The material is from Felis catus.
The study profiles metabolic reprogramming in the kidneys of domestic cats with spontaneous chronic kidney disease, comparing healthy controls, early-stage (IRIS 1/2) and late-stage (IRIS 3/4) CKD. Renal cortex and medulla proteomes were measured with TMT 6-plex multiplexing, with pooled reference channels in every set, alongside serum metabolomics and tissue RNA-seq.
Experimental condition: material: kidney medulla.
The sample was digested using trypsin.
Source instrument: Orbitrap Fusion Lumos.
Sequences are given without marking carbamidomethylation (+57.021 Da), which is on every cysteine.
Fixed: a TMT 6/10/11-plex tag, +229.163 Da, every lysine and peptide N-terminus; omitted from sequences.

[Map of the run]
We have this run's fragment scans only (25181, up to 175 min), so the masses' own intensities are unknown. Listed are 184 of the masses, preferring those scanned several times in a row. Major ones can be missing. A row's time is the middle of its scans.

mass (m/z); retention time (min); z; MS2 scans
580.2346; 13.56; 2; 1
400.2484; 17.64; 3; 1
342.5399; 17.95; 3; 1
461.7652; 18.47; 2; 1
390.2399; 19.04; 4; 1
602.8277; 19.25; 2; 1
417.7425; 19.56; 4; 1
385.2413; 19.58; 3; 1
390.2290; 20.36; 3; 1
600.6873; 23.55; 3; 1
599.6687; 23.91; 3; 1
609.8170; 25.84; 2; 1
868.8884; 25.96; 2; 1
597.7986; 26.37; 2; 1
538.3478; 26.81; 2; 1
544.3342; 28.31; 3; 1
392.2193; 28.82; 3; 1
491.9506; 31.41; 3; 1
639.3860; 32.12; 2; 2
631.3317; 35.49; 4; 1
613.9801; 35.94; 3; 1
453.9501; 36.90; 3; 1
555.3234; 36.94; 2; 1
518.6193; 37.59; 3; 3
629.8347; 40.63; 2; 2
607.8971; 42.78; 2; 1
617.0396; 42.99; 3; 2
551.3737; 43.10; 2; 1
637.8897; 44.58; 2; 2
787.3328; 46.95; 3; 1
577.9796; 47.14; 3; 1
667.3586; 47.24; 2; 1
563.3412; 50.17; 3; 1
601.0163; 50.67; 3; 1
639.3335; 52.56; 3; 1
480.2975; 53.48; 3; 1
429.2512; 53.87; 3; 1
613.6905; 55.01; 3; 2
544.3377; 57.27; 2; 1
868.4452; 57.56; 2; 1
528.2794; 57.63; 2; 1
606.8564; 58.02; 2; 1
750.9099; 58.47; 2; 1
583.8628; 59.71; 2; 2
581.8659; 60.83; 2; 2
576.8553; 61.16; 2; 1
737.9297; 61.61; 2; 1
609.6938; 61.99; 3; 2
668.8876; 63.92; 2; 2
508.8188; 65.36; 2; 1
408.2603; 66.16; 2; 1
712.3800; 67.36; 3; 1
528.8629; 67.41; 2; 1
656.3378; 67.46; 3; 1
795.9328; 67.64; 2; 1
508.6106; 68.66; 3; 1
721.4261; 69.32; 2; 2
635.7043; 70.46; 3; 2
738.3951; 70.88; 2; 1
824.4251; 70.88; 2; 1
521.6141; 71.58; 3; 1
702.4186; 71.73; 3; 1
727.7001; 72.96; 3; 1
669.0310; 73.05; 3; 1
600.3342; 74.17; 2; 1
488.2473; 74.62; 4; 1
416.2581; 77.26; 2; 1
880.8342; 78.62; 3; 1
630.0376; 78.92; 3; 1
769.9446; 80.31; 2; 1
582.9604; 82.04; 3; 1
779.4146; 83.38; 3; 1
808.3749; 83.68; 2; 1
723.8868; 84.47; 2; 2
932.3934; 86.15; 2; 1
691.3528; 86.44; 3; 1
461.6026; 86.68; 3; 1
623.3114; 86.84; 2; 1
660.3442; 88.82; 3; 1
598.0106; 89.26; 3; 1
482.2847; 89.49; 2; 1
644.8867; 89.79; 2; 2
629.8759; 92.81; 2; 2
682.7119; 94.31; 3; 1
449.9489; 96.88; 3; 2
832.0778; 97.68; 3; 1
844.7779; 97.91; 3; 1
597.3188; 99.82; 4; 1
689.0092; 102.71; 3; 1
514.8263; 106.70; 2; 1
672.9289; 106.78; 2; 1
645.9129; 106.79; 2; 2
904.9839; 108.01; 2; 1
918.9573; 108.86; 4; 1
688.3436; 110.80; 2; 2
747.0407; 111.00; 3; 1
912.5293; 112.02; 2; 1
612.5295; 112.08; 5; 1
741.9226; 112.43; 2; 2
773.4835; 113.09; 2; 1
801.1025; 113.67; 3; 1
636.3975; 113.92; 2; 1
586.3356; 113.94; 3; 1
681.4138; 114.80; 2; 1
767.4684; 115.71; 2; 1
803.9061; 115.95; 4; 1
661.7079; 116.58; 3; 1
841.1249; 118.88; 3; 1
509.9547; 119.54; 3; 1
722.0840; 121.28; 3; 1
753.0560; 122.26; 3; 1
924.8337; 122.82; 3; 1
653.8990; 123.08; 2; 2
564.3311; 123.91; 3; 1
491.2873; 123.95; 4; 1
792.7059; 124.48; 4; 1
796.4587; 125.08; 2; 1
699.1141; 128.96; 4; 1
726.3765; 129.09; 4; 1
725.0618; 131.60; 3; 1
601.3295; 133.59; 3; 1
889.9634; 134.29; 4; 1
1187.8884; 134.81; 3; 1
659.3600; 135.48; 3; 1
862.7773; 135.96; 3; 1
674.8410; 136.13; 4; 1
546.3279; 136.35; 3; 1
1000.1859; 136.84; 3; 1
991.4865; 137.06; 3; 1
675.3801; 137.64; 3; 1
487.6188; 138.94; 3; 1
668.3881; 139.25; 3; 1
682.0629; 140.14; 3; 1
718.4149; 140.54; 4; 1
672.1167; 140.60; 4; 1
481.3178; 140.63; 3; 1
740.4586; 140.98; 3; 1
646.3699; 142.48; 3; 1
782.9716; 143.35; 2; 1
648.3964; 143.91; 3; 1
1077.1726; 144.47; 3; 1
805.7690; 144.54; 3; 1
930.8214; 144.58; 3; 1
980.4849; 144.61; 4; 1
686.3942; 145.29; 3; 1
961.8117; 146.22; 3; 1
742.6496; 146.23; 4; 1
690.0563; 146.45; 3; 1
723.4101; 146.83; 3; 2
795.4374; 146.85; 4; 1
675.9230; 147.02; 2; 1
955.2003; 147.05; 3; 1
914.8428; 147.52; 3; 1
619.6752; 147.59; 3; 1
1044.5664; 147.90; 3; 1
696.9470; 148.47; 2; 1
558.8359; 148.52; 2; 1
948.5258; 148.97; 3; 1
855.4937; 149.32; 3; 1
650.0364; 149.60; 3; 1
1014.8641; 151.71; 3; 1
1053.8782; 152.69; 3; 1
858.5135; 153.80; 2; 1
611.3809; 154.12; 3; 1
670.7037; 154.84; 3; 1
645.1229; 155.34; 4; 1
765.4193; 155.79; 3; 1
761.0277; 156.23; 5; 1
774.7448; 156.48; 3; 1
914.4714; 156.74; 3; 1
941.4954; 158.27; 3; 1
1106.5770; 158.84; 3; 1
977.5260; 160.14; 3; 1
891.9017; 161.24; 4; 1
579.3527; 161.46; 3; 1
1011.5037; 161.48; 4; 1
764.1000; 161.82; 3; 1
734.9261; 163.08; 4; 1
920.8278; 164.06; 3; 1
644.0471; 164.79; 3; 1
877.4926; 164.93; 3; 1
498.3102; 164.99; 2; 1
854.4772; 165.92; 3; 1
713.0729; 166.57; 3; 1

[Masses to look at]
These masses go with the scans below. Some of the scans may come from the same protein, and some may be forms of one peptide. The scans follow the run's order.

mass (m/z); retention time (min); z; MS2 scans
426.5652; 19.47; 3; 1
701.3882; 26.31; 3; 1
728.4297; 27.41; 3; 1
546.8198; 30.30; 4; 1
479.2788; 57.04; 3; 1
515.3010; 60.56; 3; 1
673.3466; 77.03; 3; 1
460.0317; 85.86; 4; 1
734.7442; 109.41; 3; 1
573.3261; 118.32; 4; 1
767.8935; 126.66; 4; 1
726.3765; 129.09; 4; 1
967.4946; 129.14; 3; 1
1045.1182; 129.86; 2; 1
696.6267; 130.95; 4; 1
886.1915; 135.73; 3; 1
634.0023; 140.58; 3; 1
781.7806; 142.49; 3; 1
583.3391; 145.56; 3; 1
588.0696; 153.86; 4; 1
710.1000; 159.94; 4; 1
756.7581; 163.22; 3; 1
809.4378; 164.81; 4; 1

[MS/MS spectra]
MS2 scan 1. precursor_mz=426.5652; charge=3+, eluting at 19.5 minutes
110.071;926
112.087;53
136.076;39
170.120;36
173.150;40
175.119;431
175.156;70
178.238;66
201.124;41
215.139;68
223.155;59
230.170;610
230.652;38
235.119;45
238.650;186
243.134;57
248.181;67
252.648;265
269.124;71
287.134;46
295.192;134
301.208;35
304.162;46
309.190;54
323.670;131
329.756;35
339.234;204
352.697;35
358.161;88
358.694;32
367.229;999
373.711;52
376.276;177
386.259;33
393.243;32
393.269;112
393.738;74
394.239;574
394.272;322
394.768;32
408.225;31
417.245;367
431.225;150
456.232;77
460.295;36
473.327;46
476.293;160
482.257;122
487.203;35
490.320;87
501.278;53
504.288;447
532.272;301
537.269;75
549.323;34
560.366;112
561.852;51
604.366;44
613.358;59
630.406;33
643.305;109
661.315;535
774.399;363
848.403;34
Ranked matches:
  HHLEDLER, confident
Peak labels:
110.071;926 imm(H)
112.087;53 imm(R-NH3)
136.076;39 n/a
170.120;36 n/a
173.150;40 n/a
175.119;431 y_1
175.156;70 n/a
178.238;66 n/a
201.124;41 n/a
215.139;68 internal LE-CO
223.155;59 n/a
230.170;610 tag ion
230.652;38 n/a
235.119;45 n/a
238.650;186 n/a
243.134;57 internal LE
248.181;67 n/a
252.648;265 b_2(2+)
269.124;71 n/a
287.134;46 y_2-NH3
295.192;134 n/a
301.208;35 n/a
304.162;46 y_2
309.190;54 b_3(2+)
323.670;131 n/a
329.756;35 n/a
339.234;204 a_1
352.697;35 n/a
358.161;88 internal LED
358.694;32 n/a
367.229;999 b_1
373.711;52 b_4(2+)
376.276;177 n/a
386.259;33 n/a
393.243;32 n/a
393.269;112 n/a
393.738;74 n/a
394.239;574 n/a
394.272;322 n/a
394.768;32 n/a
408.225;31 n/a
417.245;367 y_3
431.225;150 b_5(2+)
456.232;77 y_7(2+)
460.295;36 n/a
473.327;46 n/a
476.293;160 a_2
482.257;122 n/a
487.203;35 internal EDLE
490.320;87 n/a
501.278;53 n/a
504.288;447 b_2
532.272;301 y_4
537.269;75 n/a
549.323;34 n/a
560.366;112 n/a
561.852;51 n/a
604.366;44 n/a
613.358;59 n/a
630.406;33 n/a
643.305;109 y_5-H2O
661.315;535 y_5
774.399;363 y_6
848.403;34 n/a

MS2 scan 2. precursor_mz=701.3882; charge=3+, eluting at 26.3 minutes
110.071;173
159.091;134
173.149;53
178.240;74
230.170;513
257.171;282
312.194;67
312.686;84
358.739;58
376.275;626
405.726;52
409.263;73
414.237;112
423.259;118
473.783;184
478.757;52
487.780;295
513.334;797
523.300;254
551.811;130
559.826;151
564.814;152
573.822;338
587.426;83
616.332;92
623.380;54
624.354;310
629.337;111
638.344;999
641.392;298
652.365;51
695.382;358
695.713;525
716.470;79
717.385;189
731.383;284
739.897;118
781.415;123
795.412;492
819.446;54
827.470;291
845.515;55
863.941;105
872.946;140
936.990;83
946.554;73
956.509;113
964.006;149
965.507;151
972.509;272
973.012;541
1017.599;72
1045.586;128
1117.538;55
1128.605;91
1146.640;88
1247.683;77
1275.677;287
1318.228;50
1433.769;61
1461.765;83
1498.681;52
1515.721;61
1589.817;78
Ranked matches:
  KEEEATEWQHK, confident
Peak labels:
110.071;173 imm(H)
159.091;134 imm(W)
173.149;53 n/a
178.240;74 n/a
230.170;513 tag ion
257.171;282 y_2(2+)
312.194;67 n/a
312.686;84 y_3-NH3(2+)
358.739;58 b_2(2+)
376.275;626 y_1
405.726;52 y_4-NH3(2+)
409.263;73 n/a
414.237;112 y_4(2+)
423.259;118 b_3(2+)
473.783;184 n/a
478.757;52 y_5(2+)
487.780;295 b_4(2+)
513.334;797 y_2
523.300;254 b_5(2+)
551.811;130 n/a
559.826;151 n/a
564.814;152 n/a
573.822;338 b_6(2+)
587.426;83 b_1
616.332;92 n/a
623.380;54 y_3-H2O
624.354;310 n/a
629.337;111 n/a
638.344;999 b_7(2+)
641.392;298 y_3
652.365;51 n/a
695.382;358 precursor-H2O(3+)
695.713;525 precursor-NH3(3+)
716.470;79 b_2
717.385;189 n/a
731.383;284 b_8(2+)
739.897;118 n/a
781.415;123 n/a
795.412;492 b_9(2+)
819.446;54 n/a
827.470;291 y_4
845.515;55 b_3
863.941;105 b_10(2+)
872.946;140 n/a
936.990;83 n/a
946.554;73 n/a
956.509;113 y_5
964.006;149 n/a
965.507;151 n/a
972.509;272 n/a
973.012;541 n/a
1017.599;72 a_5
1045.586;128 b_5
1117.538;55 n/a
1128.605;91 y_7
1146.640;88 b_6
1247.683;77 a_7
1275.677;287 b_7
1318.228;50 n/a
1433.769;61 a_8
1461.765;83 b_8
1498.681;52 n/a
1515.721;61 y_10
1589.817;78 b_9

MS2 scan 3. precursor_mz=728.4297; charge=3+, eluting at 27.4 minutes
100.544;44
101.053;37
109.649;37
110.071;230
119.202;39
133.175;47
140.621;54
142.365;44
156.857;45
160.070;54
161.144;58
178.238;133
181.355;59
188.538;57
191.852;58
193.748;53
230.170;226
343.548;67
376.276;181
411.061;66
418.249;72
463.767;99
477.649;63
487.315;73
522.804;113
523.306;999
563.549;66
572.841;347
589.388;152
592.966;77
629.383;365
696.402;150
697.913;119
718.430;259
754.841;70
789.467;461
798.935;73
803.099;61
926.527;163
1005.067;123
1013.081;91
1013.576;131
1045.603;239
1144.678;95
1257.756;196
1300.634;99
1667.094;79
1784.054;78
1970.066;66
Ranked matches:
  KTQNDVLHAENVK, confident
Peak labels:
100.544;44 n/a
101.053;37 n/a
109.649;37 n/a
110.071;230 imm(H)
119.202;39 n/a
133.175;47 n/a
140.621;54 n/a
142.365;44 n/a
156.857;45 n/a
160.070;54 n/a
161.144;58 n/a
178.238;133 n/a
181.355;59 n/a
188.538;57 n/a
191.852;58 n/a
193.748;53 n/a
230.170;226 tag ion
343.548;67 n/a
376.276;181 y_1
411.061;66 n/a
418.249;72 n/a
463.767;99 y_6(2+)
477.649;63 n/a
487.315;73 n/a
522.804;113 n/a
523.306;999 b_5(2+)
563.549;66 n/a
572.841;347 b_6(2+)
589.388;152 y_3
592.966;77 n/a
629.383;365 b_7(2+)
696.402;150 n/a
697.913;119 b_8(2+)
718.430;259 y_4
754.841;70 n/a
789.467;461 y_5
798.935;73 y_12(2+)
803.099;61 n/a
926.527;163 y_6
1005.067;123 n/a
1013.081;91 n/a
1013.576;131 n/a
1045.603;239 b_5
1144.678;95 b_6
1257.756;196 b_7
1300.634;99 n/a
1667.094;79 n/a
1784.054;78 n/a
1970.066;66 n/a

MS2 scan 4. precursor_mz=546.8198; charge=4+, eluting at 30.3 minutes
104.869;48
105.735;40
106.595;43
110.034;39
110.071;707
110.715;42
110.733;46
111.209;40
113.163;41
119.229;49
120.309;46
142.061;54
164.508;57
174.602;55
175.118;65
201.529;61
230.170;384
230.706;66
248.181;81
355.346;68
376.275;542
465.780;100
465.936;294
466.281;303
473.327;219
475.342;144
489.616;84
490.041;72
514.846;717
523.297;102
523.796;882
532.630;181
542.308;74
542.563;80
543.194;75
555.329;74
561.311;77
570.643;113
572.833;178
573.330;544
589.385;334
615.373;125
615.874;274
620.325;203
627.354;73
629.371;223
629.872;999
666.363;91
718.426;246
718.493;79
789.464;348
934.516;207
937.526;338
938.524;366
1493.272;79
Against scan 3, the neutral mass is about 0.98 Da heavier. The peaks in common include scan 3's y_1, y_3, y_4 and y_5. Shifted by that mass, divided by the ion's charge: that scan's b_5(2+) to 523.796, b_6(2+) to 573.330, b_7(2+) to 629.872.
Ranked matches:
  KTQN(deam)DVLHAENVK, fairly confident
  KTQ(deam)NDVLHAENVK, doubtful
Localization is not certain.
Peak labels, assuming the first:
104.869;48 n/a
105.735;40 n/a
106.595;43 n/a
110.034;39 n/a
110.071;707 imm(H)
110.715;42 n/a
110.733;46 n/a
111.209;40 n/a
113.163;41 n/a
119.229;49 n/a
120.309;46 n/a
142.061;54 n/a
164.508;57 n/a
174.602;55 n/a
175.118;65 n/a
201.529;61 n/a
230.170;384 tag ion
230.706;66 n/a
248.181;81 n/a
355.346;68 n/a
376.275;542 y_1
465.780;100 n/a
465.936;294 b_8(3+)
466.281;303 b_4(2+)
473.327;219 n/a
475.342;144 y_2
489.616;84 b_9(3+)
490.041;72 n/a
514.846;717 n/a
523.297;102 n/a
523.796;882 b_5(2+)
532.630;181 b_10(3+)
542.308;74 n/a
542.563;80 precursor-NH3(4+)
543.194;75 n/a
555.329;74 n/a
561.311;77 n/a
570.643;113 b_11(3+)
572.833;178 n/a
573.330;544 b_6(2+)
589.385;334 y_3
615.373;125 n/a
615.874;274 n/a
620.325;203 n/a
627.354;73 y_9(2+)
629.371;223 n/a
629.872;999 b_7(2+)
666.363;91 n/a
718.426;246 y_4
718.493;79 n/a
789.464;348 y_5
934.516;207 n/a
937.526;338 n/a
938.524;366 n/a
1493.272;79 n/a

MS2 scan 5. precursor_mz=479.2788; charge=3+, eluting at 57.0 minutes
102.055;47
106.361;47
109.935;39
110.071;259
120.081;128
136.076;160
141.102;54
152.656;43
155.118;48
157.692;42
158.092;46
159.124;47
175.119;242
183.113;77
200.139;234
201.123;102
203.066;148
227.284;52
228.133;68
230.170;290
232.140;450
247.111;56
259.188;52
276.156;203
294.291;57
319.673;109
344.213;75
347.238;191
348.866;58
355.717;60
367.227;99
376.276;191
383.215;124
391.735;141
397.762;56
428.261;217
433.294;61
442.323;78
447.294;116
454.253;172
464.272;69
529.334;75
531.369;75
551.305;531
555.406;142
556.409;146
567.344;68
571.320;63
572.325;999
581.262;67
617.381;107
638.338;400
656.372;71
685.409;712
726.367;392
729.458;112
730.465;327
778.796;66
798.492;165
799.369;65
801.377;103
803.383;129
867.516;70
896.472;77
Ranked matches:
  NLDLLSPAAHR, confident
Peak labels:
102.055;47 n/a
106.361;47 n/a
109.935;39 n/a
110.071;259 imm(H)
120.081;128 n/a
136.076;160 n/a
141.102;54 n/a
152.656;43 n/a
155.118;48 n/a
157.692;42 n/a
158.092;46 y_1-NH3
159.124;47 n/a
175.119;242 y_1
183.113;77 internal LS-H2O
200.139;234 n/a
201.123;102 internal LS
203.066;148 n/a
227.284;52 n/a
228.133;68 n/a
230.170;290 tag ion
232.140;450 n/a
247.111;56 n/a
259.188;52 n/a
276.156;203 y_5(2+)
294.291;57 n/a
319.673;109 y_6(2+)
344.213;75 b_1
347.238;191 n/a
348.866;58 n/a
355.717;60 n/a
367.227;99 n/a
376.276;191 n/a
383.215;124 y_3
391.735;141 n/a
397.762;56 n/a
428.261;217 n/a
433.294;61 n/a
442.323;78 n/a
447.294;116 n/a
454.253;172 y_4
464.272;69 n/a
529.334;75 n/a
531.369;75 n/a
551.305;531 y_5
555.406;142 n/a
556.409;146 n/a
567.344;68 n/a
571.320;63 n/a
572.325;999 b_3
581.262;67 n/a
617.381;107 n/a
638.338;400 y_6
656.372;71 n/a
685.409;712 b_4
726.367;392 n/a
729.458;112 n/a
730.465;327 n/a
778.796;66 n/a
798.492;165 b_5
799.369;65 n/a
801.377;103 n/a
803.383;129 n/a
867.516;70 b_6-H2O
896.472;77 n/a

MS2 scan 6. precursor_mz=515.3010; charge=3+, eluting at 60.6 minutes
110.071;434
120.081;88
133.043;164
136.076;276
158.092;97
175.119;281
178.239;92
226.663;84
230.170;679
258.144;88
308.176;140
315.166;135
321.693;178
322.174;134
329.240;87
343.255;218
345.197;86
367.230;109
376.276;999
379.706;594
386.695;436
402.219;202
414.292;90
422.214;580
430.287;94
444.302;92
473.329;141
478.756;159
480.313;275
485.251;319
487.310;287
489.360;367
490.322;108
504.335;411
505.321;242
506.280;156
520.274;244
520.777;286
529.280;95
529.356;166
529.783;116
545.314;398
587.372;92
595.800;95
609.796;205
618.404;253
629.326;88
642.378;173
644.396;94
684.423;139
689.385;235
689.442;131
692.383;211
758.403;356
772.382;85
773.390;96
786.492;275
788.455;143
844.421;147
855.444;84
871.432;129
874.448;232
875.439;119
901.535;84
Ranked matches:
  LHYDPAELK, confident
Peak labels:
110.071;434 imm(H)
120.081;88 n/a
133.043;164 n/a
136.076;276 imm(Y)
158.092;97 n/a
175.119;281 n/a
178.239;92 n/a
226.663;84 n/a
230.170;679 tag ion
258.144;88 n/a
308.176;140 n/a
315.166;135 n/a
321.693;178 n/a
322.174;134 n/a
329.240;87 n/a
343.255;218 b_1
345.197;86 n/a
367.230;109 n/a
376.276;999 y_1
379.706;594 b_4(2+)
386.695;436 n/a
402.219;202 n/a
414.292;90 n/a
422.214;580 n/a
430.287;94 n/a
444.302;92 n/a
473.329;141 n/a
478.756;159 n/a
480.313;275 b_2
485.251;319 n/a
487.310;287 n/a
489.360;367 y_2
490.322;108 n/a
504.335;411 n/a
505.321;242 n/a
506.280;156 n/a
520.274;244 n/a
520.777;286 n/a
529.280;95 n/a
529.356;166 n/a
529.783;116 n/a
545.314;398 n/a
587.372;92 n/a
595.800;95 n/a
609.796;205 n/a
618.404;253 y_3
629.326;88 n/a
642.378;173 n/a
644.396;94 n/a
684.423;139 n/a
689.385;235 n/a
689.442;131 y_4
692.383;211 n/a
758.403;356 b_4
772.382;85 n/a
773.390;96 n/a
786.492;275 y_5
788.455;143 n/a
844.421;147 n/a
855.444;84 n/a
871.432;129 n/a
874.448;232 n/a
875.439;119 n/a
901.535;84 n/a

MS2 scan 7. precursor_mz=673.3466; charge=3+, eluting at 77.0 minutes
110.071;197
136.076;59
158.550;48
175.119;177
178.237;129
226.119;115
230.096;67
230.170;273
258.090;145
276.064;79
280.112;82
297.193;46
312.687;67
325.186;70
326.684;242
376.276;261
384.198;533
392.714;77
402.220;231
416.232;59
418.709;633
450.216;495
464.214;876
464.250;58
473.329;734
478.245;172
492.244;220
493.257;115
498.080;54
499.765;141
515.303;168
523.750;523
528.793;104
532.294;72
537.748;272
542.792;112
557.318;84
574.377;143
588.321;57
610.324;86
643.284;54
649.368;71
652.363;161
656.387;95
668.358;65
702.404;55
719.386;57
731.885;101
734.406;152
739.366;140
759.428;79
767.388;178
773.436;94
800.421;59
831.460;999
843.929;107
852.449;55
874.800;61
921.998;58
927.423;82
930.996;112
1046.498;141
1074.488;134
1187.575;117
Ranked matches:
  GDLHDCFIPCTPK, confident
Peak labels:
110.071;197 imm(H)
136.076;59 n/a
158.550;48 n/a
175.119;177 n/a
178.237;129 n/a
226.119;115 n/a
230.096;67 internal PC-CO
230.170;273 tag ion
258.090;145 internal PC
276.064;79 internal DC
280.112;82 n/a
297.193;46 n/a
312.687;67 n/a
325.186;70 n/a
326.684;242 b_4(2+)
376.276;261 y_1
384.198;533 b_5(2+)
392.714;77 n/a
402.220;231 b_2
416.232;59 y_5(2+)
418.709;633 n/a
450.216;495 n/a
464.214;876 b_6(2+)
464.250;58 n/a
473.329;734 y_2
478.245;172 n/a
492.244;220 n/a
493.257;115 n/a
498.080;54 n/a
499.765;141 n/a
515.303;168 b_3
523.750;523 n/a
528.793;104 n/a
532.294;72 n/a
537.748;272 b_7(2+)
542.792;112 n/a
557.318;84 n/a
574.377;143 y_3
588.321;57 n/a
610.324;86 n/a
643.284;54 n/a
649.368;71 n/a
652.363;161 b_4
656.387;95 n/a
668.358;65 n/a
702.404;55 n/a
719.386;57 n/a
731.885;101 n/a
734.406;152 y_4
739.366;140 n/a
759.428;79 n/a
767.388;178 b_5
773.436;94 n/a
800.421;59 n/a
831.460;999 y_5
843.929;107 n/a
852.449;55 n/a
874.800;61 n/a
921.998;58 n/a
927.423;82 b_6
930.996;112 n/a
1046.498;141 a_7
1074.488;134 b_7
1187.575;117 b_8

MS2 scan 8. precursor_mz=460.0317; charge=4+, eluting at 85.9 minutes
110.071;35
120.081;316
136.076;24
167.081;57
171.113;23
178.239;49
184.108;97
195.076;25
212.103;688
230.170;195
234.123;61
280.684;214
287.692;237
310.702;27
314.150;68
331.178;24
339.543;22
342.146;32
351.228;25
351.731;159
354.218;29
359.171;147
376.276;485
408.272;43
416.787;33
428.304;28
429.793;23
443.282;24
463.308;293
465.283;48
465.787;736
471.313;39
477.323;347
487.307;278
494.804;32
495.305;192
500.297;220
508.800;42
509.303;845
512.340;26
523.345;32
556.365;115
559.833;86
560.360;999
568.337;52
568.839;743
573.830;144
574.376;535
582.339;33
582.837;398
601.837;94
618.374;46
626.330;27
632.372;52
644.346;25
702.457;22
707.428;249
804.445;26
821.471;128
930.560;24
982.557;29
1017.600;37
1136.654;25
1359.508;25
Ranked matches:
  KDIDSFVPTK, confident
Peak labels:
110.071;35 n/a
120.081;316 imm(F)
136.076;24 n/a
167.081;57 n/a
171.113;23 n/a
178.239;49 n/a
184.108;97 n/a
195.076;25 n/a
212.103;688 n/a
230.170;195 tag ion
234.123;61 n/a
280.684;214 n/a
287.692;237 y_3(2+)
310.702;27 n/a
314.150;68 n/a
331.178;24 n/a
339.543;22 n/a
342.146;32 n/a
351.228;25 n/a
351.731;159 b_2(2+)
354.218;29 n/a
359.171;147 n/a
376.276;485 y_1
408.272;43 b_3(2+)
416.787;33 n/a
428.304;28 n/a
429.793;23 n/a
443.282;24 n/a
463.308;293 n/a
465.283;48 n/a
465.787;736 b_4(2+)
471.313;39 n/a
477.323;347 y_2
487.307;278 n/a
494.804;32 n/a
495.305;192 n/a
500.297;220 b_5-H2O(2+)
508.800;42 n/a
509.303;845 b_5(2+)
512.340;26 n/a
523.345;32 n/a
556.365;115 y_3-H2O
559.833;86 n/a
560.360;999 n/a
568.337;52 y_8(2+)
568.839;743 n/a
573.830;144 b_6-H2O(2+)
574.376;535 y_3
582.339;33 n/a
582.837;398 b_6(2+)
601.837;94 n/a
618.374;46 n/a
626.330;27 n/a
632.372;52 b_7(2+)
644.346;25 n/a
702.457;22 b_2
707.428;249 n/a
804.445;26 n/a
821.471;128 n/a
930.560;24 b_4
982.557;29 n/a
1017.600;37 b_5
1136.654;25 n/a
1359.508;25 n/a

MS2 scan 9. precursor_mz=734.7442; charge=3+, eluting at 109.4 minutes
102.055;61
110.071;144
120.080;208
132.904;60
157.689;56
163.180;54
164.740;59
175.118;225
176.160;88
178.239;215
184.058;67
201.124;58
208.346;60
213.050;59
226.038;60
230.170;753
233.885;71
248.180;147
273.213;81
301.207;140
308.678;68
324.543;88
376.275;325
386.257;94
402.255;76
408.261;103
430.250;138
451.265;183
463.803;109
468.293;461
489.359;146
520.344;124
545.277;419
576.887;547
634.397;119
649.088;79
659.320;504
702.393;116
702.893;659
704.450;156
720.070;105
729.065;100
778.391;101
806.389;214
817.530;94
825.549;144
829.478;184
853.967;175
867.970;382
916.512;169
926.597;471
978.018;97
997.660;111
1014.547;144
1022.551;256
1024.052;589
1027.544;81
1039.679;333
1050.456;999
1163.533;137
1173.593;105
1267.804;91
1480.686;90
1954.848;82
Ranked matches:
  AEDNFEDIITKPPVR, confident
Peak labels:
102.055;61 imm(E)
110.071;144 n/a
120.080;208 imm(F)
132.904;60 n/a
157.689;56 n/a
163.180;54 n/a
164.740;59 n/a
175.118;225 y_1
176.160;88 n/a
178.239;215 n/a
184.058;67 n/a
201.124;58 n/a
208.346;60 n/a
213.050;59 n/a
226.038;60 n/a
230.170;753 tag ion
233.885;71 n/a
248.180;147 n/a
273.213;81 a_1
301.207;140 b_1
308.678;68 n/a
324.543;88 n/a
376.275;325 n/a
386.257;94 n/a
402.255;76 a_2
408.261;103 n/a
430.250;138 b_2
451.265;183 y_4-NH3
463.803;109 y_6(2+)
468.293;461 y_4
489.359;146 n/a
520.344;124 y_7(2+)
545.277;419 b_3
576.887;547 y_8(2+)
634.397;119 y_9(2+)
649.088;79 n/a
659.320;504 b_4
702.393;116 n/a
702.893;659 n/a
704.450;156 n/a
720.070;105 n/a
729.065;100 precursor-NH3(3+)
778.391;101 a_5
806.389;214 b_5
817.530;94 n/a
825.549;144 y_5
829.478;184 y_12(2+)
853.967;175 n/a
867.970;382 b_11(2+)
916.512;169 n/a
926.597;471 y_6
978.018;97 n/a
997.660;111 n/a
1014.547;144 b_14(2+)
1022.551;256 n/a
1024.052;589 n/a
1027.544;81 n/a
1039.679;333 y_7
1050.456;999 b_7
1163.533;137 b_8
1173.593;105 n/a
1267.804;91 y_9
1480.686;90 n/a
1954.848;82 n/a

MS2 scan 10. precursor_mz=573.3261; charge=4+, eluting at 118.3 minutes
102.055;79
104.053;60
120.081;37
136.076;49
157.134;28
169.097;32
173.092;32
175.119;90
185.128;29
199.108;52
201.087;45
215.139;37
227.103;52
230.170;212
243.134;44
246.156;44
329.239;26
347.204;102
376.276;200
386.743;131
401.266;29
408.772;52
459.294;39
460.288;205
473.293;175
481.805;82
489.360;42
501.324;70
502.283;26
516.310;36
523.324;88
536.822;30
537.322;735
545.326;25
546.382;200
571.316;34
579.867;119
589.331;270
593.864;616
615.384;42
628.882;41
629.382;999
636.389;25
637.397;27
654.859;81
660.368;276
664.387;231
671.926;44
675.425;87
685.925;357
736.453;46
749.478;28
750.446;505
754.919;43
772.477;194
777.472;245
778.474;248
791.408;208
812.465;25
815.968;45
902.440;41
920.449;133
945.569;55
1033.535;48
Ranked matches:
  KTQEQLALEMAELTAR, confident
Peak labels:
102.055;79 imm(E)
104.053;60 imm(M)
120.081;37 n/a
136.076;49 n/a
157.134;28 internal LA-CO
169.097;32 n/a
173.092;32 internal TA
175.119;90 y_1
185.128;29 internal LA
199.108;52 n/a
201.087;45 internal AE
215.139;37 internal LT
227.103;52 n/a
230.170;212 tag ion
243.134;44 internal LE
246.156;44 y_2
329.239;26 n/a
347.204;102 y_3
376.276;200 n/a
386.743;131 n/a
401.266;29 n/a
408.772;52 b_3(2+)
459.294;39 n/a
460.288;205 y_4
473.293;175 b_4(2+)
481.805;82 n/a
489.360;42 n/a
501.324;70 n/a
502.283;26 n/a
516.310;36 n/a
523.324;88 n/a
536.822;30 n/a
537.322;735 b_5(2+)
545.326;25 n/a
546.382;200 n/a
571.316;34 y_5-H2O
579.867;119 n/a
589.331;270 y_5
593.864;616 b_6(2+)
615.384;42 n/a
628.882;41 n/a
629.382;999 b_7(2+)
636.389;25 n/a
637.397;27 n/a
654.859;81 n/a
660.368;276 y_6
664.387;231 n/a
671.926;44 n/a
675.425;87 n/a
685.925;357 b_8(2+)
736.453;46 n/a
749.478;28 n/a
750.446;505 b_9(2+)
754.919;43 n/a
772.477;194 n/a
777.472;245 n/a
778.474;248 n/a
791.408;208 y_7
812.465;25 n/a
815.968;45 b_10(2+)
902.440;41 y_8-H2O
920.449;133 y_8
945.569;55 b_4
1033.535;48 y_9

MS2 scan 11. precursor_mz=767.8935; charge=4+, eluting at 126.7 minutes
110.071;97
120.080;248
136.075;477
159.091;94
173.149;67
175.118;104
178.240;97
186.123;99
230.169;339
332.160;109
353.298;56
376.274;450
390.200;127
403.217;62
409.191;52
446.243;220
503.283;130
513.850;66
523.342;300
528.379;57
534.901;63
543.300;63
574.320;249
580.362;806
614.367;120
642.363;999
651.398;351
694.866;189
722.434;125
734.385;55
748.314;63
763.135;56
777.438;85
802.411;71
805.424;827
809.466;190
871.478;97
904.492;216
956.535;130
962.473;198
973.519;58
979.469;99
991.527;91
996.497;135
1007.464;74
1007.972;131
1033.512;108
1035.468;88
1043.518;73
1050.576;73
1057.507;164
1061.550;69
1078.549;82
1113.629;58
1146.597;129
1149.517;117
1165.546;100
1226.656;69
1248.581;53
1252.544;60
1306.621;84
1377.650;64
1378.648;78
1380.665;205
Ranked matches:
  DTPVYVSSPTWENHNGVFSAAGFK, confident
Peak labels:
110.071;97 imm(H)
120.080;248 imm(F)
136.075;477 imm(Y)
159.091;94 imm(W)
173.149;67 n/a
175.118;104 n/a
178.240;97 n/a
186.123;99 n/a
230.169;339 tag ion
332.160;109 n/a
353.298;56 n/a
376.274;450 y_1
390.200;127 n/a
403.217;62 n/a
409.191;52 n/a
446.243;220 b_2
503.283;130 n/a
513.850;66 n/a
523.342;300 y_2
528.379;57 n/a
534.901;63 n/a
543.300;63 b_3
574.320;249 n/a
580.362;806 y_3
614.367;120 a_4
642.363;999 b_4
651.398;351 y_4
694.866;189 n/a
722.434;125 y_5
734.385;55 n/a
748.314;63 n/a
763.135;56 n/a
777.438;85 n/a
802.411;71 n/a
805.424;827 b_5
809.466;190 y_6
871.478;97 n/a
904.492;216 b_6
956.535;130 y_7
962.473;198 n/a
973.519;58 b_7-H2O
979.469;99 n/a
991.527;91 b_7
996.497;135 n/a
1007.464;74 b_16(2+)
1007.972;131 b_16(2+) isotope
1033.512;108 n/a
1035.468;88 n/a
1043.518;73 n/a
1050.576;73 n/a
1057.507;164 n/a
1061.550;69 n/a
1078.549;82 b_8
1113.629;58 n/a
1146.597;129 n/a
1149.517;117 n/a
1165.546;100 b_19-NH3(2+)
1226.656;69 y_10
1248.581;53 n/a
1252.544;60 n/a
1306.621;84 n/a
1377.650;64 n/a
1378.648;78 n/a
1380.665;205 n/a

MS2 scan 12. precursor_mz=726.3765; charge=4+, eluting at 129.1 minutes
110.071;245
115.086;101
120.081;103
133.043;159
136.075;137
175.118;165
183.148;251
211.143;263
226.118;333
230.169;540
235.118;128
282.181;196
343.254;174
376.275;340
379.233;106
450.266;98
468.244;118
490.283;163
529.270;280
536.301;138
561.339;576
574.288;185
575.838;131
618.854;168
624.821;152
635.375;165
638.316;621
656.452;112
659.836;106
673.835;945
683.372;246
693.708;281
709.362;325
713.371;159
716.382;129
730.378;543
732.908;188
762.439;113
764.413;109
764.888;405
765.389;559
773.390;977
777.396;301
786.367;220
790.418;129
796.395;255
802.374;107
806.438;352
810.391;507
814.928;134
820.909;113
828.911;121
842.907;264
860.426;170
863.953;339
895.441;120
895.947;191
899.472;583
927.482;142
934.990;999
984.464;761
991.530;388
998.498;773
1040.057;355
Ranked matches:
  TQPFSHYGQALCVALPQPFPAGER via the M+2 peak, confident
Peak labels:
110.071;245 imm(H)
115.086;101 n/a
120.081;103 imm(F)
133.043;159 imm(C(cam))
136.075;137 imm(Y)
175.118;165 y_1
183.148;251 n/a
211.143;263 n/a
226.118;333 internal PAG
230.169;540 tag ion
235.118;128 n/a
282.181;196 internal ALP
343.254;174 n/a
376.275;340 n/a
379.233;106 n/a
450.266;98 n/a
468.244;118 n/a
490.283;163 n/a
529.270;280 y_5
536.301;138 n/a
561.339;576 n/a
574.288;185 b_8(2+)
575.838;131 n/a
618.854;168 n/a
624.821;152 n/a
635.375;165 n/a
638.316;621 b_9(2+)
656.452;112 n/a
659.836;106 n/a
673.835;945 b_10(2+)
683.372;246 n/a
693.708;281 n/a
709.362;325 n/a
713.371;159 n/a
716.382;129 n/a
730.378;543 b_11(2+)
732.908;188 n/a
762.439;113 n/a
764.413;109 n/a
764.888;405 n/a
765.389;559 n/a
773.390;977 y_7
777.396;301 n/a
786.367;220 n/a
790.418;129 b_5
796.395;255 n/a
802.374;107 n/a
806.438;352 n/a
810.391;507 b_12(2+)
814.928;134 n/a
820.909;113 n/a
828.911;121 n/a
842.907;264 n/a
860.426;170 n/a
863.953;339 n/a
895.441;120 b_14(2+)
895.947;191 b_14(2+) isotope
899.472;583 n/a
927.482;142 b_6
934.990;999 n/a
984.464;761 n/a
991.530;388 n/a
998.498;773 y_9
1040.057;355 n/a

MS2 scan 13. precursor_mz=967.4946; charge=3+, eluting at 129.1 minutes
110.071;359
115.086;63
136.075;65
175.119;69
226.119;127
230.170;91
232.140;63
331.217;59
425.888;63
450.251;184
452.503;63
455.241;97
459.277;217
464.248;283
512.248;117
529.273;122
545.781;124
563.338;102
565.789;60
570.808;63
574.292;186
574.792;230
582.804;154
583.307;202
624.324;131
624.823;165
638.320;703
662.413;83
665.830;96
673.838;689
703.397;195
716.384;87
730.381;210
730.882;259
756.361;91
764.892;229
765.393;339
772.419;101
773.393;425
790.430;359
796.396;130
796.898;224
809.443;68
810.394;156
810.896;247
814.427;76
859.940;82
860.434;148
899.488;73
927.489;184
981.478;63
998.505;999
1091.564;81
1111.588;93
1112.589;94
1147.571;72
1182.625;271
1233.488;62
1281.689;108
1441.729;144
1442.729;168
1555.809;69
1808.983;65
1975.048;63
Ranked matches:
  TQPFSHYGQALCVALPQPFPAGER, confident
Peak labels:
110.071;359 imm(H)
115.086;63 n/a
136.075;65 imm(Y)
175.119;69 y_1
226.119;127 internal QP
230.170;91 tag ion
232.140;63 n/a
331.217;59 b_1
425.888;63 n/a
450.251;184 n/a
452.503;63 n/a
455.241;97 b_6-H2O(2+)
459.277;217 b_2
464.248;283 b_6(2+)
512.248;117 y_5-NH3
529.273;122 y_5
545.781;124 b_7(2+)
563.338;102 n/a
565.789;60 n/a
570.808;63 n/a
574.292;186 b_8(2+)
574.792;230 b_8(2+) isotope
582.804;154 n/a
583.307;202 y_11-NH3(2+)
624.324;131 n/a
624.823;165 n/a
638.320;703 b_9(2+)
662.413;83 n/a
665.830;96 n/a
673.838;689 b_10(2+)
703.397;195 b_4
716.384;87 n/a
730.381;210 b_11(2+)
730.882;259 b_11(2+) isotope
756.361;91 y_7-NH3
764.892;229 n/a
765.393;339 n/a
772.419;101 b_5-H2O
773.393;425 y_7
790.430;359 b_5
796.396;130 n/a
796.898;224 n/a
809.443;68 n/a
810.394;156 b_12(2+)
810.896;247 b_12(2+) isotope
814.427;76 n/a
859.940;82 n/a
860.434;148 n/a
899.488;73 a_6
927.489;184 b_6
981.478;63 y_9-NH3
998.505;999 y_9
1091.564;81 n/a
1111.588;93 y_10
1112.589;94 y_10 isotope
1147.571;72 b_8
1182.625;271 y_11
1233.488;62 n/a
1281.689;108 y_12
1441.729;144 y_13
1442.729;168 b_11-NH3
1555.809;69 n/a
1808.983;65 n/a
1975.048;63 n/a

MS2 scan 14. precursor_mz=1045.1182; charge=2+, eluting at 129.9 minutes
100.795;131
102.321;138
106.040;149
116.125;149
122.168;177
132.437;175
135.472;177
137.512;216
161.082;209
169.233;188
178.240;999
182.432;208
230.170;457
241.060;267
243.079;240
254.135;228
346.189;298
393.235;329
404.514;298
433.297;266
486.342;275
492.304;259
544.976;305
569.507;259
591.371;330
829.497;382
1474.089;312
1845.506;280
Ranked matches:
  YVVVTGITPTPLGEGK, fairly confident
Peak labels:
100.795;131 n/a
102.321;138 n/a
106.040;149 n/a
116.125;149 n/a
122.168;177 n/a
132.437;175 n/a
135.472;177 n/a
137.512;216 n/a
161.082;209 n/a
169.233;188 n/a
178.240;999 n/a
182.432;208 n/a
230.170;457 tag ion
241.060;267 n/a
243.079;240 n/a
254.135;228 n/a
346.189;298 n/a
393.235;329 b_1
404.514;298 n/a
433.297;266 y_2
486.342;275 n/a
492.304;259 b_2
544.976;305 n/a
569.507;259 n/a
591.371;330 b_3
829.497;382 y_6
1474.089;312 n/a
1845.506;280 n/a

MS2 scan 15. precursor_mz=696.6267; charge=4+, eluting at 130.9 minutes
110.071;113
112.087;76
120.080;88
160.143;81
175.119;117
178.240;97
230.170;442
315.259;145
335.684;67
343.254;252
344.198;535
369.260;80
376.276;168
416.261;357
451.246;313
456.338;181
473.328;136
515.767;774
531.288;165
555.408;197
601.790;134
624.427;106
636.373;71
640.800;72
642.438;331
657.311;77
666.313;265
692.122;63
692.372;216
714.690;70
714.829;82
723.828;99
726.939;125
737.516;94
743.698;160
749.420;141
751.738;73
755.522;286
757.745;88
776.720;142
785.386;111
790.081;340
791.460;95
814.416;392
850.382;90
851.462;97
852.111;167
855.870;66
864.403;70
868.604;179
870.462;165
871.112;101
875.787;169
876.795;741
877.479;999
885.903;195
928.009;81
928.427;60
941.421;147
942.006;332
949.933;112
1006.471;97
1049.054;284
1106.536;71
Ranked matches:
  ILVSLLQANRDEGDEVDRDLAGR, confident
Peak labels:
110.071;113 n/a
112.087;76 imm(R-NH3)
120.080;88 n/a
160.143;81 n/a
175.119;117 y_1
178.240;97 n/a
230.170;442 tag ion
315.259;145 a_1
335.684;67 y_6-NH3(2+)
343.254;252 b_1
344.198;535 y_6(2+)
369.260;80 n/a
376.276;168 n/a
416.261;357 y_4
451.246;313 y_8(2+)
456.338;181 b_2
473.328;136 n/a
515.767;774 y_9(2+)
531.288;165 y_5
555.408;197 b_3
601.790;134 y_11(2+)
624.427;106 b_4-H2O
636.373;71 n/a
640.800;72 n/a
642.438;331 b_4
657.311;77 y_12-H2O(2+)
666.313;265 y_12(2+)
692.122;63 precursor-H2O(4+)
692.372;216 precursor-NH3(4+)
714.690;70 y_19(3+)
714.829;82 n/a
723.828;99 y_13(2+)
726.939;125 b_11(2+)
737.516;94 b_5-H2O
743.698;160 y_20(3+)
749.420;141 n/a
751.738;73 b_18(3+)
755.522;286 b_5
757.745;88 n/a
776.720;142 y_21(3+)
785.386;111 y_7-NH3
790.081;340 b_19(3+)
791.460;95 b_12(2+)
814.416;392 y_22(3+)
850.382;90 y_15-NH3(2+)
851.462;97 b_21(3+)
852.111;167 n/a
855.870;66 n/a
864.403;70 n/a
868.604;179 b_6
870.462;165 b_22(3+)
871.112;101 n/a
875.787;169 n/a
876.795;741 n/a
877.479;999 b_14(2+)
885.903;195 y_16-NH3(2+)
928.009;81 n/a
928.427;60 n/a
941.421;147 n/a
942.006;332 b_15(2+)
949.933;112 y_17-NH3(2+)
1006.471;97 y_18-NH3(2+)
1049.054;284 b_17(2+)
1106.536;71 y_20-NH3(2+)

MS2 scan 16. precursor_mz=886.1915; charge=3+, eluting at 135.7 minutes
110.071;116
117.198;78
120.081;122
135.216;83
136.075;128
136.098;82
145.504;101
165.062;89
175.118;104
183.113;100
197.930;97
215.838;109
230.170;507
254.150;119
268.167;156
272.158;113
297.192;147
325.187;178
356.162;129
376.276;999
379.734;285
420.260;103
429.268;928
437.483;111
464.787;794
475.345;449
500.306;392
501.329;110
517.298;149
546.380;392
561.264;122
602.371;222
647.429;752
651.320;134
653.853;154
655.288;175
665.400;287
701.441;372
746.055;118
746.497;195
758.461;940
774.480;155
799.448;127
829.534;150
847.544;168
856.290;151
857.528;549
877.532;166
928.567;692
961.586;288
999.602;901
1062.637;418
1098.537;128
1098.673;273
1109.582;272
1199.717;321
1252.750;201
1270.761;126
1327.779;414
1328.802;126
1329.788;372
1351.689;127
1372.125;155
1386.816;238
Ranked matches:
  LTGTVGVAAVTAGPGLTNTVTAVK, confident
Peak labels:
110.071;116 n/a
117.198;78 n/a
120.081;122 n/a
135.216;83 n/a
136.075;128 n/a
136.098;82 n/a
145.504;101 n/a
165.062;89 n/a
175.118;104 n/a
183.113;100 n/a
197.930;97 n/a
215.838;109 n/a
230.170;507 tag ion
254.150;119 n/a
268.167;156 internal PGL
272.158;113 n/a
297.192;147 n/a
325.187;178 internal GPGL
356.162;129 n/a
376.276;999 y_1
379.734;285 n/a
420.260;103 n/a
429.268;928 n/a
437.483;111 n/a
464.787;794 n/a
475.345;449 y_2
500.306;392 n/a
501.329;110 b_3
517.298;149 n/a
546.380;392 y_3
561.264;122 n/a
602.371;222 b_4
647.429;752 y_4
651.320;134 n/a
653.853;154 n/a
655.288;175 n/a
665.400;287 y_11(2+)
701.441;372 b_5
746.055;118 n/a
746.497;195 y_5
758.461;940 b_6
774.480;155 n/a
799.448;127 n/a
829.534;150 y_6-H2O
847.544;168 y_6
856.290;151 n/a
857.528;549 b_7
877.532;166 n/a
928.567;692 b_8
961.586;288 y_7
999.602;901 b_9
1062.637;418 y_8
1098.537;128 n/a
1098.673;273 b_10
1109.582;272 n/a
1199.717;321 b_11
1252.750;201 b_12-H2O
1270.761;126 b_12
1327.779;414 b_13
1328.802;126 n/a
1329.788;372 y_11
1351.689;127 n/a
1372.125;155 n/a
1386.816;238 y_12

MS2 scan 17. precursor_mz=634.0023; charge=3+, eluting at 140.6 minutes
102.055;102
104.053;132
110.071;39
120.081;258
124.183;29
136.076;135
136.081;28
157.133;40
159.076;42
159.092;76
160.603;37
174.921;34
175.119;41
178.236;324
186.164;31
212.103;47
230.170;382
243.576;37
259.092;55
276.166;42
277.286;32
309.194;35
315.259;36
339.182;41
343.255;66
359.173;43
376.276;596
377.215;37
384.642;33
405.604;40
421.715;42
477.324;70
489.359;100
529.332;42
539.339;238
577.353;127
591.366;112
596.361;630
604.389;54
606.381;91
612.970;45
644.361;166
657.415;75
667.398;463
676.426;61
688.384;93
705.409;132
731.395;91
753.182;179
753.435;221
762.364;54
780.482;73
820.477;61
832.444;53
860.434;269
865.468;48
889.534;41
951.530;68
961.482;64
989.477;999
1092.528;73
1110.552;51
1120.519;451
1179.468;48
Ranked matches:
  IWDSEEMLAGYK, confident
Peak labels:
102.055;102 imm(E)
104.053;132 imm(M)
110.071;39 n/a
120.081;258 n/a
124.183;29 n/a
136.076;135 imm(Y)
136.081;28 n/a
157.133;40 n/a
159.076;42 n/a
159.092;76 imm(W)
160.603;37 n/a
174.921;34 n/a
175.119;41 n/a
178.236;324 n/a
186.164;31 n/a
212.103;47 n/a
230.170;382 tag ion
243.576;37 n/a
259.092;55 internal EE
276.166;42 n/a
277.286;32 n/a
309.194;35 n/a
315.259;36 a_1
339.182;41 n/a
343.255;66 b_1
359.173;43 n/a
376.276;596 y_1
377.215;37 n/a
384.642;33 n/a
405.604;40 n/a
421.715;42 n/a
477.324;70 n/a
489.359;100 n/a
529.332;42 b_2
539.339;238 y_2
577.353;127 n/a
591.366;112 n/a
596.361;630 y_3
604.389;54 n/a
606.381;91 n/a
612.970;45 n/a
644.361;166 b_3
657.415;75 n/a
667.398;463 y_4
676.426;61 n/a
688.384;93 n/a
705.409;132 n/a
731.395;91 b_4
753.182;179 n/a
753.435;221 n/a
762.364;54 n/a
780.482;73 y_5
820.477;61 n/a
832.444;53 a_5
860.434;269 b_5
865.468;48 n/a
889.534;41 n/a
951.530;68 n/a
961.482;64 a_6
989.477;999 b_6
1092.528;73 a_7
1110.552;51 n/a
1120.519;451 b_7
1179.468;48 n/a

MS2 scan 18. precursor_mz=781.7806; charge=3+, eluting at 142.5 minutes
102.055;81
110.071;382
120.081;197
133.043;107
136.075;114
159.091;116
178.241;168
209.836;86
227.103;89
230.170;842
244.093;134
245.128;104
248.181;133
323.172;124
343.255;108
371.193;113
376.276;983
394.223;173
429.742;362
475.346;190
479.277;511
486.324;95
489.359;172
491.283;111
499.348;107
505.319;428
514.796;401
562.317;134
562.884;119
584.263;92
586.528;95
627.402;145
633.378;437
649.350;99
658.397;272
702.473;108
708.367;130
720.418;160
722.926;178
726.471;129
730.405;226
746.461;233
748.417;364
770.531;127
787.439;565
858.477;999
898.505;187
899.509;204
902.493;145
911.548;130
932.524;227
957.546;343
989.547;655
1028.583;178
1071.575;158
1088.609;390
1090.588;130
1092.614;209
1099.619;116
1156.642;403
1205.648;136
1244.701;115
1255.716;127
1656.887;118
Ranked matches:
  LSVEEAVAAGVVGGEIQEK, confident
Peak labels:
102.055;81 imm(E)
110.071;382 n/a
120.081;197 n/a
133.043;107 n/a
136.075;114 n/a
159.091;116 n/a
178.241;168 n/a
209.836;86 n/a
227.103;89 n/a
230.170;842 tag ion
244.093;134 internal GGE
245.128;104 n/a
248.181;133 n/a
323.172;124 n/a
343.255;108 b_1
371.193;113 internal EIQ
376.276;983 y_1
394.223;173 n/a
429.742;362 y_5-NH3(2+)
475.346;190 n/a
479.277;511 n/a
486.324;95 n/a
489.359;172 n/a
491.283;111 n/a
499.348;107 n/a
505.319;428 y_2
514.796;401 n/a
562.317;134 n/a
562.884;119 n/a
584.263;92 n/a
586.528;95 n/a
627.402;145 n/a
633.378;437 y_3
649.350;99 n/a
658.397;272 b_4
702.473;108 n/a
708.367;130 n/a
720.418;160 n/a
722.926;178 n/a
726.471;129 n/a
730.405;226 n/a
746.461;233 y_4
748.417;364 n/a
770.531;127 n/a
787.439;565 b_5
858.477;999 b_6
898.505;187 n/a
899.509;204 n/a
902.493;145 n/a
911.548;130 n/a
932.524;227 y_6
957.546;343 b_7
989.547;655 y_7
1028.583;178 b_8
1071.575;158 n/a
1088.609;390 y_8
1090.588;130 n/a
1092.614;209 n/a
1099.619;116 b_9
1156.642;403 b_10
1205.648;136 n/a
1244.701;115 y_10
1255.716;127 b_11
1656.887;118 n/a

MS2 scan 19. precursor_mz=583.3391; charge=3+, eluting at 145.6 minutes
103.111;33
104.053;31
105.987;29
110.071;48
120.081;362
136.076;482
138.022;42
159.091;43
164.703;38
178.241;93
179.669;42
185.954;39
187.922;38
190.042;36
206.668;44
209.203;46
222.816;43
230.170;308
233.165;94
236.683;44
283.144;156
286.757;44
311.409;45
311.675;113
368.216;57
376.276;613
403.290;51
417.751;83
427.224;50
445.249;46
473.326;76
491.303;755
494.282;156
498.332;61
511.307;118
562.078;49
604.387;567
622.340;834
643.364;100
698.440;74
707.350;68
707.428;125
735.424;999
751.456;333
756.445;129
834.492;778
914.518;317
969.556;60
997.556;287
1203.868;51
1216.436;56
Ranked matches:
  TYQLVYFLDK, confident
Peak labels:
103.111;33 n/a
104.053;31 n/a
105.987;29 n/a
110.071;48 n/a
120.081;362 imm(F)
136.076;482 imm(Y)
138.022;42 n/a
159.091;43 n/a
164.703;38 n/a
178.241;93 n/a
179.669;42 n/a
185.954;39 n/a
187.922;38 n/a
190.042;36 n/a
206.668;44 n/a
209.203;46 n/a
222.816;43 n/a
230.170;308 tag ion
233.165;94 n/a
236.683;44 n/a
283.144;156 n/a
286.757;44 n/a
311.409;45 n/a
311.675;113 n/a
368.216;57 n/a
376.276;613 y_1
403.290;51 n/a
417.751;83 n/a
427.224;50 n/a
445.249;46 n/a
473.326;76 n/a
491.303;755 y_2
494.282;156 b_2
498.332;61 n/a
511.307;118 n/a
562.078;49 n/a
604.387;567 y_3
622.340;834 b_3
643.364;100 n/a
698.440;74 n/a
707.350;68 n/a
707.428;125 a_4
735.424;999 b_4
751.456;333 y_4
756.445;129 n/a
834.492;778 b_5
914.518;317 y_5
969.556;60 a_6
997.556;287 b_6
1203.868;51 n/a
1216.436;56 n/a

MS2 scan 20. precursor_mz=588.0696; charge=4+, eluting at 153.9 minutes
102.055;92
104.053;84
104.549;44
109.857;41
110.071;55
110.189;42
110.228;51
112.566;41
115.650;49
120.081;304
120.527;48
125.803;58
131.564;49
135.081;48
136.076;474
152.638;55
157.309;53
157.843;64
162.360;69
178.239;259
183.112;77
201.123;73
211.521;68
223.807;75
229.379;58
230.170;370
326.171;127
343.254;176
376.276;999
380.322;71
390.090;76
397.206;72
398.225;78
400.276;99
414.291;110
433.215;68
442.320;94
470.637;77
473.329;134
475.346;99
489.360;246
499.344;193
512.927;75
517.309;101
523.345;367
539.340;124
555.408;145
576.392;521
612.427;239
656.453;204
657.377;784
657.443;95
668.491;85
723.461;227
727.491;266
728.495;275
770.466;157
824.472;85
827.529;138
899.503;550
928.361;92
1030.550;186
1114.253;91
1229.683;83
Ranked matches:
  IAQDLEMYGVNYFSIK, confident
Peak labels:
102.055;92 imm(E)
104.053;84 imm(M)
104.549;44 n/a
109.857;41 n/a
110.071;55 n/a
110.189;42 n/a
110.228;51 n/a
112.566;41 n/a
115.650;49 n/a
120.081;304 imm(F)
120.527;48 n/a
125.803;58 n/a
131.564;49 n/a
135.081;48 n/a
136.076;474 imm(Y)
152.638;55 n/a
157.309;53 n/a
157.843;64 n/a
162.360;69 n/a
178.239;259 n/a
183.112;77 internal SI-H2O
201.123;73 internal SI
211.521;68 n/a
223.807;75 n/a
229.379;58 n/a
230.170;370 tag ion
326.171;127 n/a
343.254;176 b_1
376.276;999 y_1
380.322;71 n/a
390.090;76 n/a
397.206;72 n/a
398.225;78 n/a
400.276;99 n/a
414.291;110 b_2
433.215;68 n/a
442.320;94 n/a
470.637;77 n/a
473.329;134 n/a
475.346;99 n/a
489.360;246 y_2
499.344;193 n/a
512.927;75 n/a
517.309;101 n/a
523.345;367 n/a
539.340;124 n/a
555.408;145 n/a
576.392;521 y_3
612.427;239 n/a
656.453;204 n/a
657.377;784 b_4
657.443;95 n/a
668.491;85 n/a
723.461;227 y_4
727.491;266 n/a
728.495;275 n/a
770.466;157 b_5
824.472;85 n/a
827.529;138 n/a
899.503;550 b_6
928.361;92 n/a
1030.550;186 b_7
1114.253;91 n/a
1229.683;83 n/a

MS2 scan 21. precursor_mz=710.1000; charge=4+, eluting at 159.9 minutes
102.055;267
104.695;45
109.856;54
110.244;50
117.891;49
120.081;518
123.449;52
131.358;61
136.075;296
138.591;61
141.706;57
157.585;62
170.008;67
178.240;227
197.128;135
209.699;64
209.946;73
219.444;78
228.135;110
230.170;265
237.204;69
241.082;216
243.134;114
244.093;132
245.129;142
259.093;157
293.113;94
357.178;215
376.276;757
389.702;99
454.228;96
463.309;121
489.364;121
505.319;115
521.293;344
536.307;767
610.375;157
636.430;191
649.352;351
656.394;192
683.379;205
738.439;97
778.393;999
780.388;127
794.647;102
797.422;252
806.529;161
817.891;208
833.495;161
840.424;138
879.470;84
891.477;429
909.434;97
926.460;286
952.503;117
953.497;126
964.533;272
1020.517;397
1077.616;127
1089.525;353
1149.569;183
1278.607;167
Ranked matches:
  YQQELEEEINELYENFCK via the M+1 peak, confident
Peak labels:
102.055;267 imm(E)
104.695;45 n/a
109.856;54 n/a
110.244;50 n/a
117.891;49 n/a
120.081;518 imm(F)
123.449;52 n/a
131.358;61 n/a
136.075;296 imm(Y)
138.591;61 n/a
141.706;57 n/a
157.585;62 n/a
170.008;67 n/a
178.240;227 n/a
197.128;135 n/a
209.699;64 n/a
209.946;73 n/a
219.444;78 n/a
228.135;110 internal IN
230.170;265 tag ion
237.204;69 n/a
241.082;216 internal EE-H2O
243.134;114 internal EL
244.093;132 internal NE
245.129;142 n/a
259.093;157 internal EE
293.113;94 internal YE
357.178;215 internal EIN
376.276;757 y_1
389.702;99 n/a
454.228;96 n/a
463.309;121 n/a
489.364;121 n/a
505.319;115 n/a
521.293;344 b_2
536.307;767 y_2
610.375;157 n/a
636.430;191 n/a
649.352;351 b_3
656.394;192 n/a
683.379;205 y_3
738.439;97 n/a
778.393;999 b_4
780.388;127 y_4-NH3
794.647;102 n/a
797.422;252 y_4
806.529;161 n/a
817.891;208 n/a
833.495;161 n/a
840.424;138 n/a
879.470;84 n/a
891.477;429 b_5
909.434;97 y_5-NH3
926.460;286 y_5
952.503;117 n/a
953.497;126 n/a
964.533;272 n/a
1020.517;397 b_6
1077.616;127 n/a
1089.525;353 y_6
1149.569;183 b_7
1278.607;167 b_8

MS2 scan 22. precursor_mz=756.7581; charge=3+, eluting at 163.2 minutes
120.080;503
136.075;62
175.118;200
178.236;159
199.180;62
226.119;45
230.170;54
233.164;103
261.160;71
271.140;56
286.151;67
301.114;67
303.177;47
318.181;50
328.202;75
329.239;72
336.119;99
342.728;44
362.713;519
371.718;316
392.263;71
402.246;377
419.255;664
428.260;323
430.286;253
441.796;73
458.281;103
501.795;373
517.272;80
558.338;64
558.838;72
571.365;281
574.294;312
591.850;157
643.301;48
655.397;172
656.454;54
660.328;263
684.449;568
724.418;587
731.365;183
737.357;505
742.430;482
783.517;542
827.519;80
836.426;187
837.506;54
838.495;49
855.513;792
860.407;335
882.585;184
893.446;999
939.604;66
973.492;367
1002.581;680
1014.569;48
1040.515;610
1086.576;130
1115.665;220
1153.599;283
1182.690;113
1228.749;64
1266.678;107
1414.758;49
Ranked matches:
  VTPQSLFILFGVYGDVQR, confident
Peak labels:
120.080;503 imm(F)
136.075;62 imm(Y)
175.118;200 y_1
178.236;159 n/a
199.180;62 n/a
226.119;45 internal PQ
230.170;54 tag ion
233.164;103 internal LF-CO
261.160;71 internal LF
271.140;56 n/a
286.151;67 y_2-NH3
301.114;67 n/a
303.177;47 y_2
318.181;50 internal LFG
328.202;75 n/a
329.239;72 b_1
336.119;99 internal YGD
342.728;44 n/a
362.713;519 n/a
371.718;316 n/a
392.263;71 n/a
402.246;377 y_3
419.255;664 n/a
428.260;323 n/a
430.286;253 b_2
441.796;73 n/a
458.281;103 n/a
501.795;373 n/a
517.272;80 y_4
558.338;64 n/a
558.838;72 n/a
571.365;281 n/a
574.294;312 y_5
591.850;157 n/a
643.301;48 n/a
655.397;172 b_4
656.454;54 n/a
660.328;263 n/a
684.449;568 n/a
724.418;587 b_5-H2O
731.365;183 n/a
737.357;505 y_6
742.430;482 b_5
783.517;542 n/a
827.519;80 a_6
836.426;187 y_7
837.506;54 b_6-H2O
838.495;49 n/a
855.513;792 b_6
860.407;335 n/a
882.585;184 n/a
893.446;999 y_8
939.604;66 n/a
973.492;367 n/a
1002.581;680 b_7
1014.569;48 n/a
1040.515;610 y_9
1086.576;130 n/a
1115.665;220 b_8
1153.599;283 y_10
1182.690;113 n/a
1228.749;64 b_9
1266.678;107 y_11
1414.758;49 n/a

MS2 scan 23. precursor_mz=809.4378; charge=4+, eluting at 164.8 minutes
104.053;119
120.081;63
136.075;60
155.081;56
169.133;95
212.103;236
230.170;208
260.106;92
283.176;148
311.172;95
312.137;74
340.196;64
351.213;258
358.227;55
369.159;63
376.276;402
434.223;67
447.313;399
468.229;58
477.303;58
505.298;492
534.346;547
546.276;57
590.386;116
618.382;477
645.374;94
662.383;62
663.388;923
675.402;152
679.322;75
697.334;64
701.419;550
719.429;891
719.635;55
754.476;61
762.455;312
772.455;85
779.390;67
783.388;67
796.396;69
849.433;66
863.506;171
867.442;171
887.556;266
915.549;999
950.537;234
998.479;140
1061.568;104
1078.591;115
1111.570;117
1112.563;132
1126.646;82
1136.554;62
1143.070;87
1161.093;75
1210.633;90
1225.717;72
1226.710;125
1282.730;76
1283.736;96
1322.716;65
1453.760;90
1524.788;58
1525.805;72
Ranked matches:
  AGFITPVPGGVGPMTVAMLMQSTVESAK, confident
Peak labels:
104.053;119 imm(M)
120.081;63 imm(F)
136.075;60 n/a
155.081;56 internal PG
169.133;95 n/a
212.103;236 internal PGG
230.170;208 tag ion
260.106;92 internal MQ
283.176;148 n/a
311.172;95 internal VPGG
312.137;74 n/a
340.196;64 n/a
351.213;258 n/a
358.227;55 b_2
369.159;63 n/a
376.276;402 y_1
434.223;67 n/a
447.313;399 y_2
468.229;58 n/a
477.303;58 a_3
505.298;492 b_3
534.346;547 y_3
546.276;57 n/a
590.386;116 a_4
618.382;477 b_4
645.374;94 y_4-H2O
662.383;62 n/a
663.388;923 y_4
675.402;152 n/a
679.322;75 n/a
697.334;64 n/a
701.419;550 b_5-H2O
719.429;891 b_5
719.635;55 n/a
754.476;61 n/a
762.455;312 y_5
772.455;85 n/a
779.390;67 n/a
783.388;67 n/a
796.396;69 n/a
849.433;66 n/a
863.506;171 y_6
867.442;171 n/a
887.556;266 a_7
915.549;999 b_7
950.537;234 y_7
998.479;140 n/a
1061.568;104 y_8-NH3
1078.591;115 y_8
1111.570;117 n/a
1112.563;132 n/a
1126.646;82 b_10
1136.554;62 n/a
1143.070;87 n/a
1161.093;75 n/a
1210.633;90 n/a
1225.717;72 b_11
1226.710;125 n/a
1282.730;76 b_12
1283.736;96 b_12 isotope
1322.716;65 y_10
1453.760;90 y_11
1524.788;58 y_12
1525.805;72 y_12 isotope

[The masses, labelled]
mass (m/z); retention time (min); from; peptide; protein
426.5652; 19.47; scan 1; HHLEDLER; SERPING1
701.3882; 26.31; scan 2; KEEEATEWQHK; RDX
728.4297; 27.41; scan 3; KTQNDVLHAENVK; RDX
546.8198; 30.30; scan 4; KTQN(deam)DVLHAENVK (site uncertain); RDX
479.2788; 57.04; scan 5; NLDLLSPAAHR; PROM2
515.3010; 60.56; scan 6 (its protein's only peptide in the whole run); LHYDPAELK; PHKA2 (rests on one peptide)
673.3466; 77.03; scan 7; GDLHDCFIPCTPK; MTHFD1
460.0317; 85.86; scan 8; KDIDSFVPTK; DLAT
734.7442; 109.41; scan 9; AEDNFEDIITKPPVR; DYNC1LI1
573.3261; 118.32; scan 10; KTQEQLALEMAELTAR; MSN
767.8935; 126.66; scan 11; DTPVYVSSPTWENHNGVFSAAGFK; GOT1
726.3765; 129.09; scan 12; TQPFSHYGQALCVALPQPFPAGER via the M+2 peak; RNPEP
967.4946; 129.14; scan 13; TQPFSHYGQALCVALPQPFPAGER; RNPEP
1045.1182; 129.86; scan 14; YVVVTGITPTPLGEGK; MTHFD1
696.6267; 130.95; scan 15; ILVSLLQANRDEGDEVDRDLAGR; ANXA13
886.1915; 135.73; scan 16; LTGTVGVAAVTAGPGLTNTVTAVK; ILVBL
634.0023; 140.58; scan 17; IWDSEEMLAGYK; NARS1
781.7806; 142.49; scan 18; LSVEEAVAAGVVGGEIQEK; EPPK1
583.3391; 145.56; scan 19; TYQLVYFLDK; RNPEP
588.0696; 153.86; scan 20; IAQDLEMYGVNYFSIK; MSN
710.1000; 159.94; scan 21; YQQELEEEINELYENFCK via the M+1 peak; ATL3
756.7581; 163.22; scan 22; VTPQSLFILFGVYGDVQR; PTBP1
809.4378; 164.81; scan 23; AGFITPVPGGVGPMTVAMLMQSTVESAK; MTHFD1

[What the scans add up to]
- Scans 2, 3 and 4: 2 peptides of FERM domain-containing protein (RDX, A0ABI7XKC6). These scans cover residues 438-448 and 544-556 of its 604 residues.
- Scans 7, 14 and 23: 3 peptides of C-1-tetrahydrofolate synthase, cytoplasmic (MTHFD1, A0ABI8A560). These scans cover residues 138-150, 265-292 and 371-386 of its 935 residues.
- Scans 10 and 20: 2 peptides of FERM domain-containing protein (MSN, A0ABI7X2K5). These scans cover residues 270-285 and 488-503 of its 653 residues.
- Scans 12, 13 and 19: 2 peptides of Peptidase M1 leukotriene A4 hydrolase/aminopeptidase C-terminal domain-containing protein (RNPEP, A0ABI7YND1). These scans cover residues 112-135 and 532-541 of its 650 residues.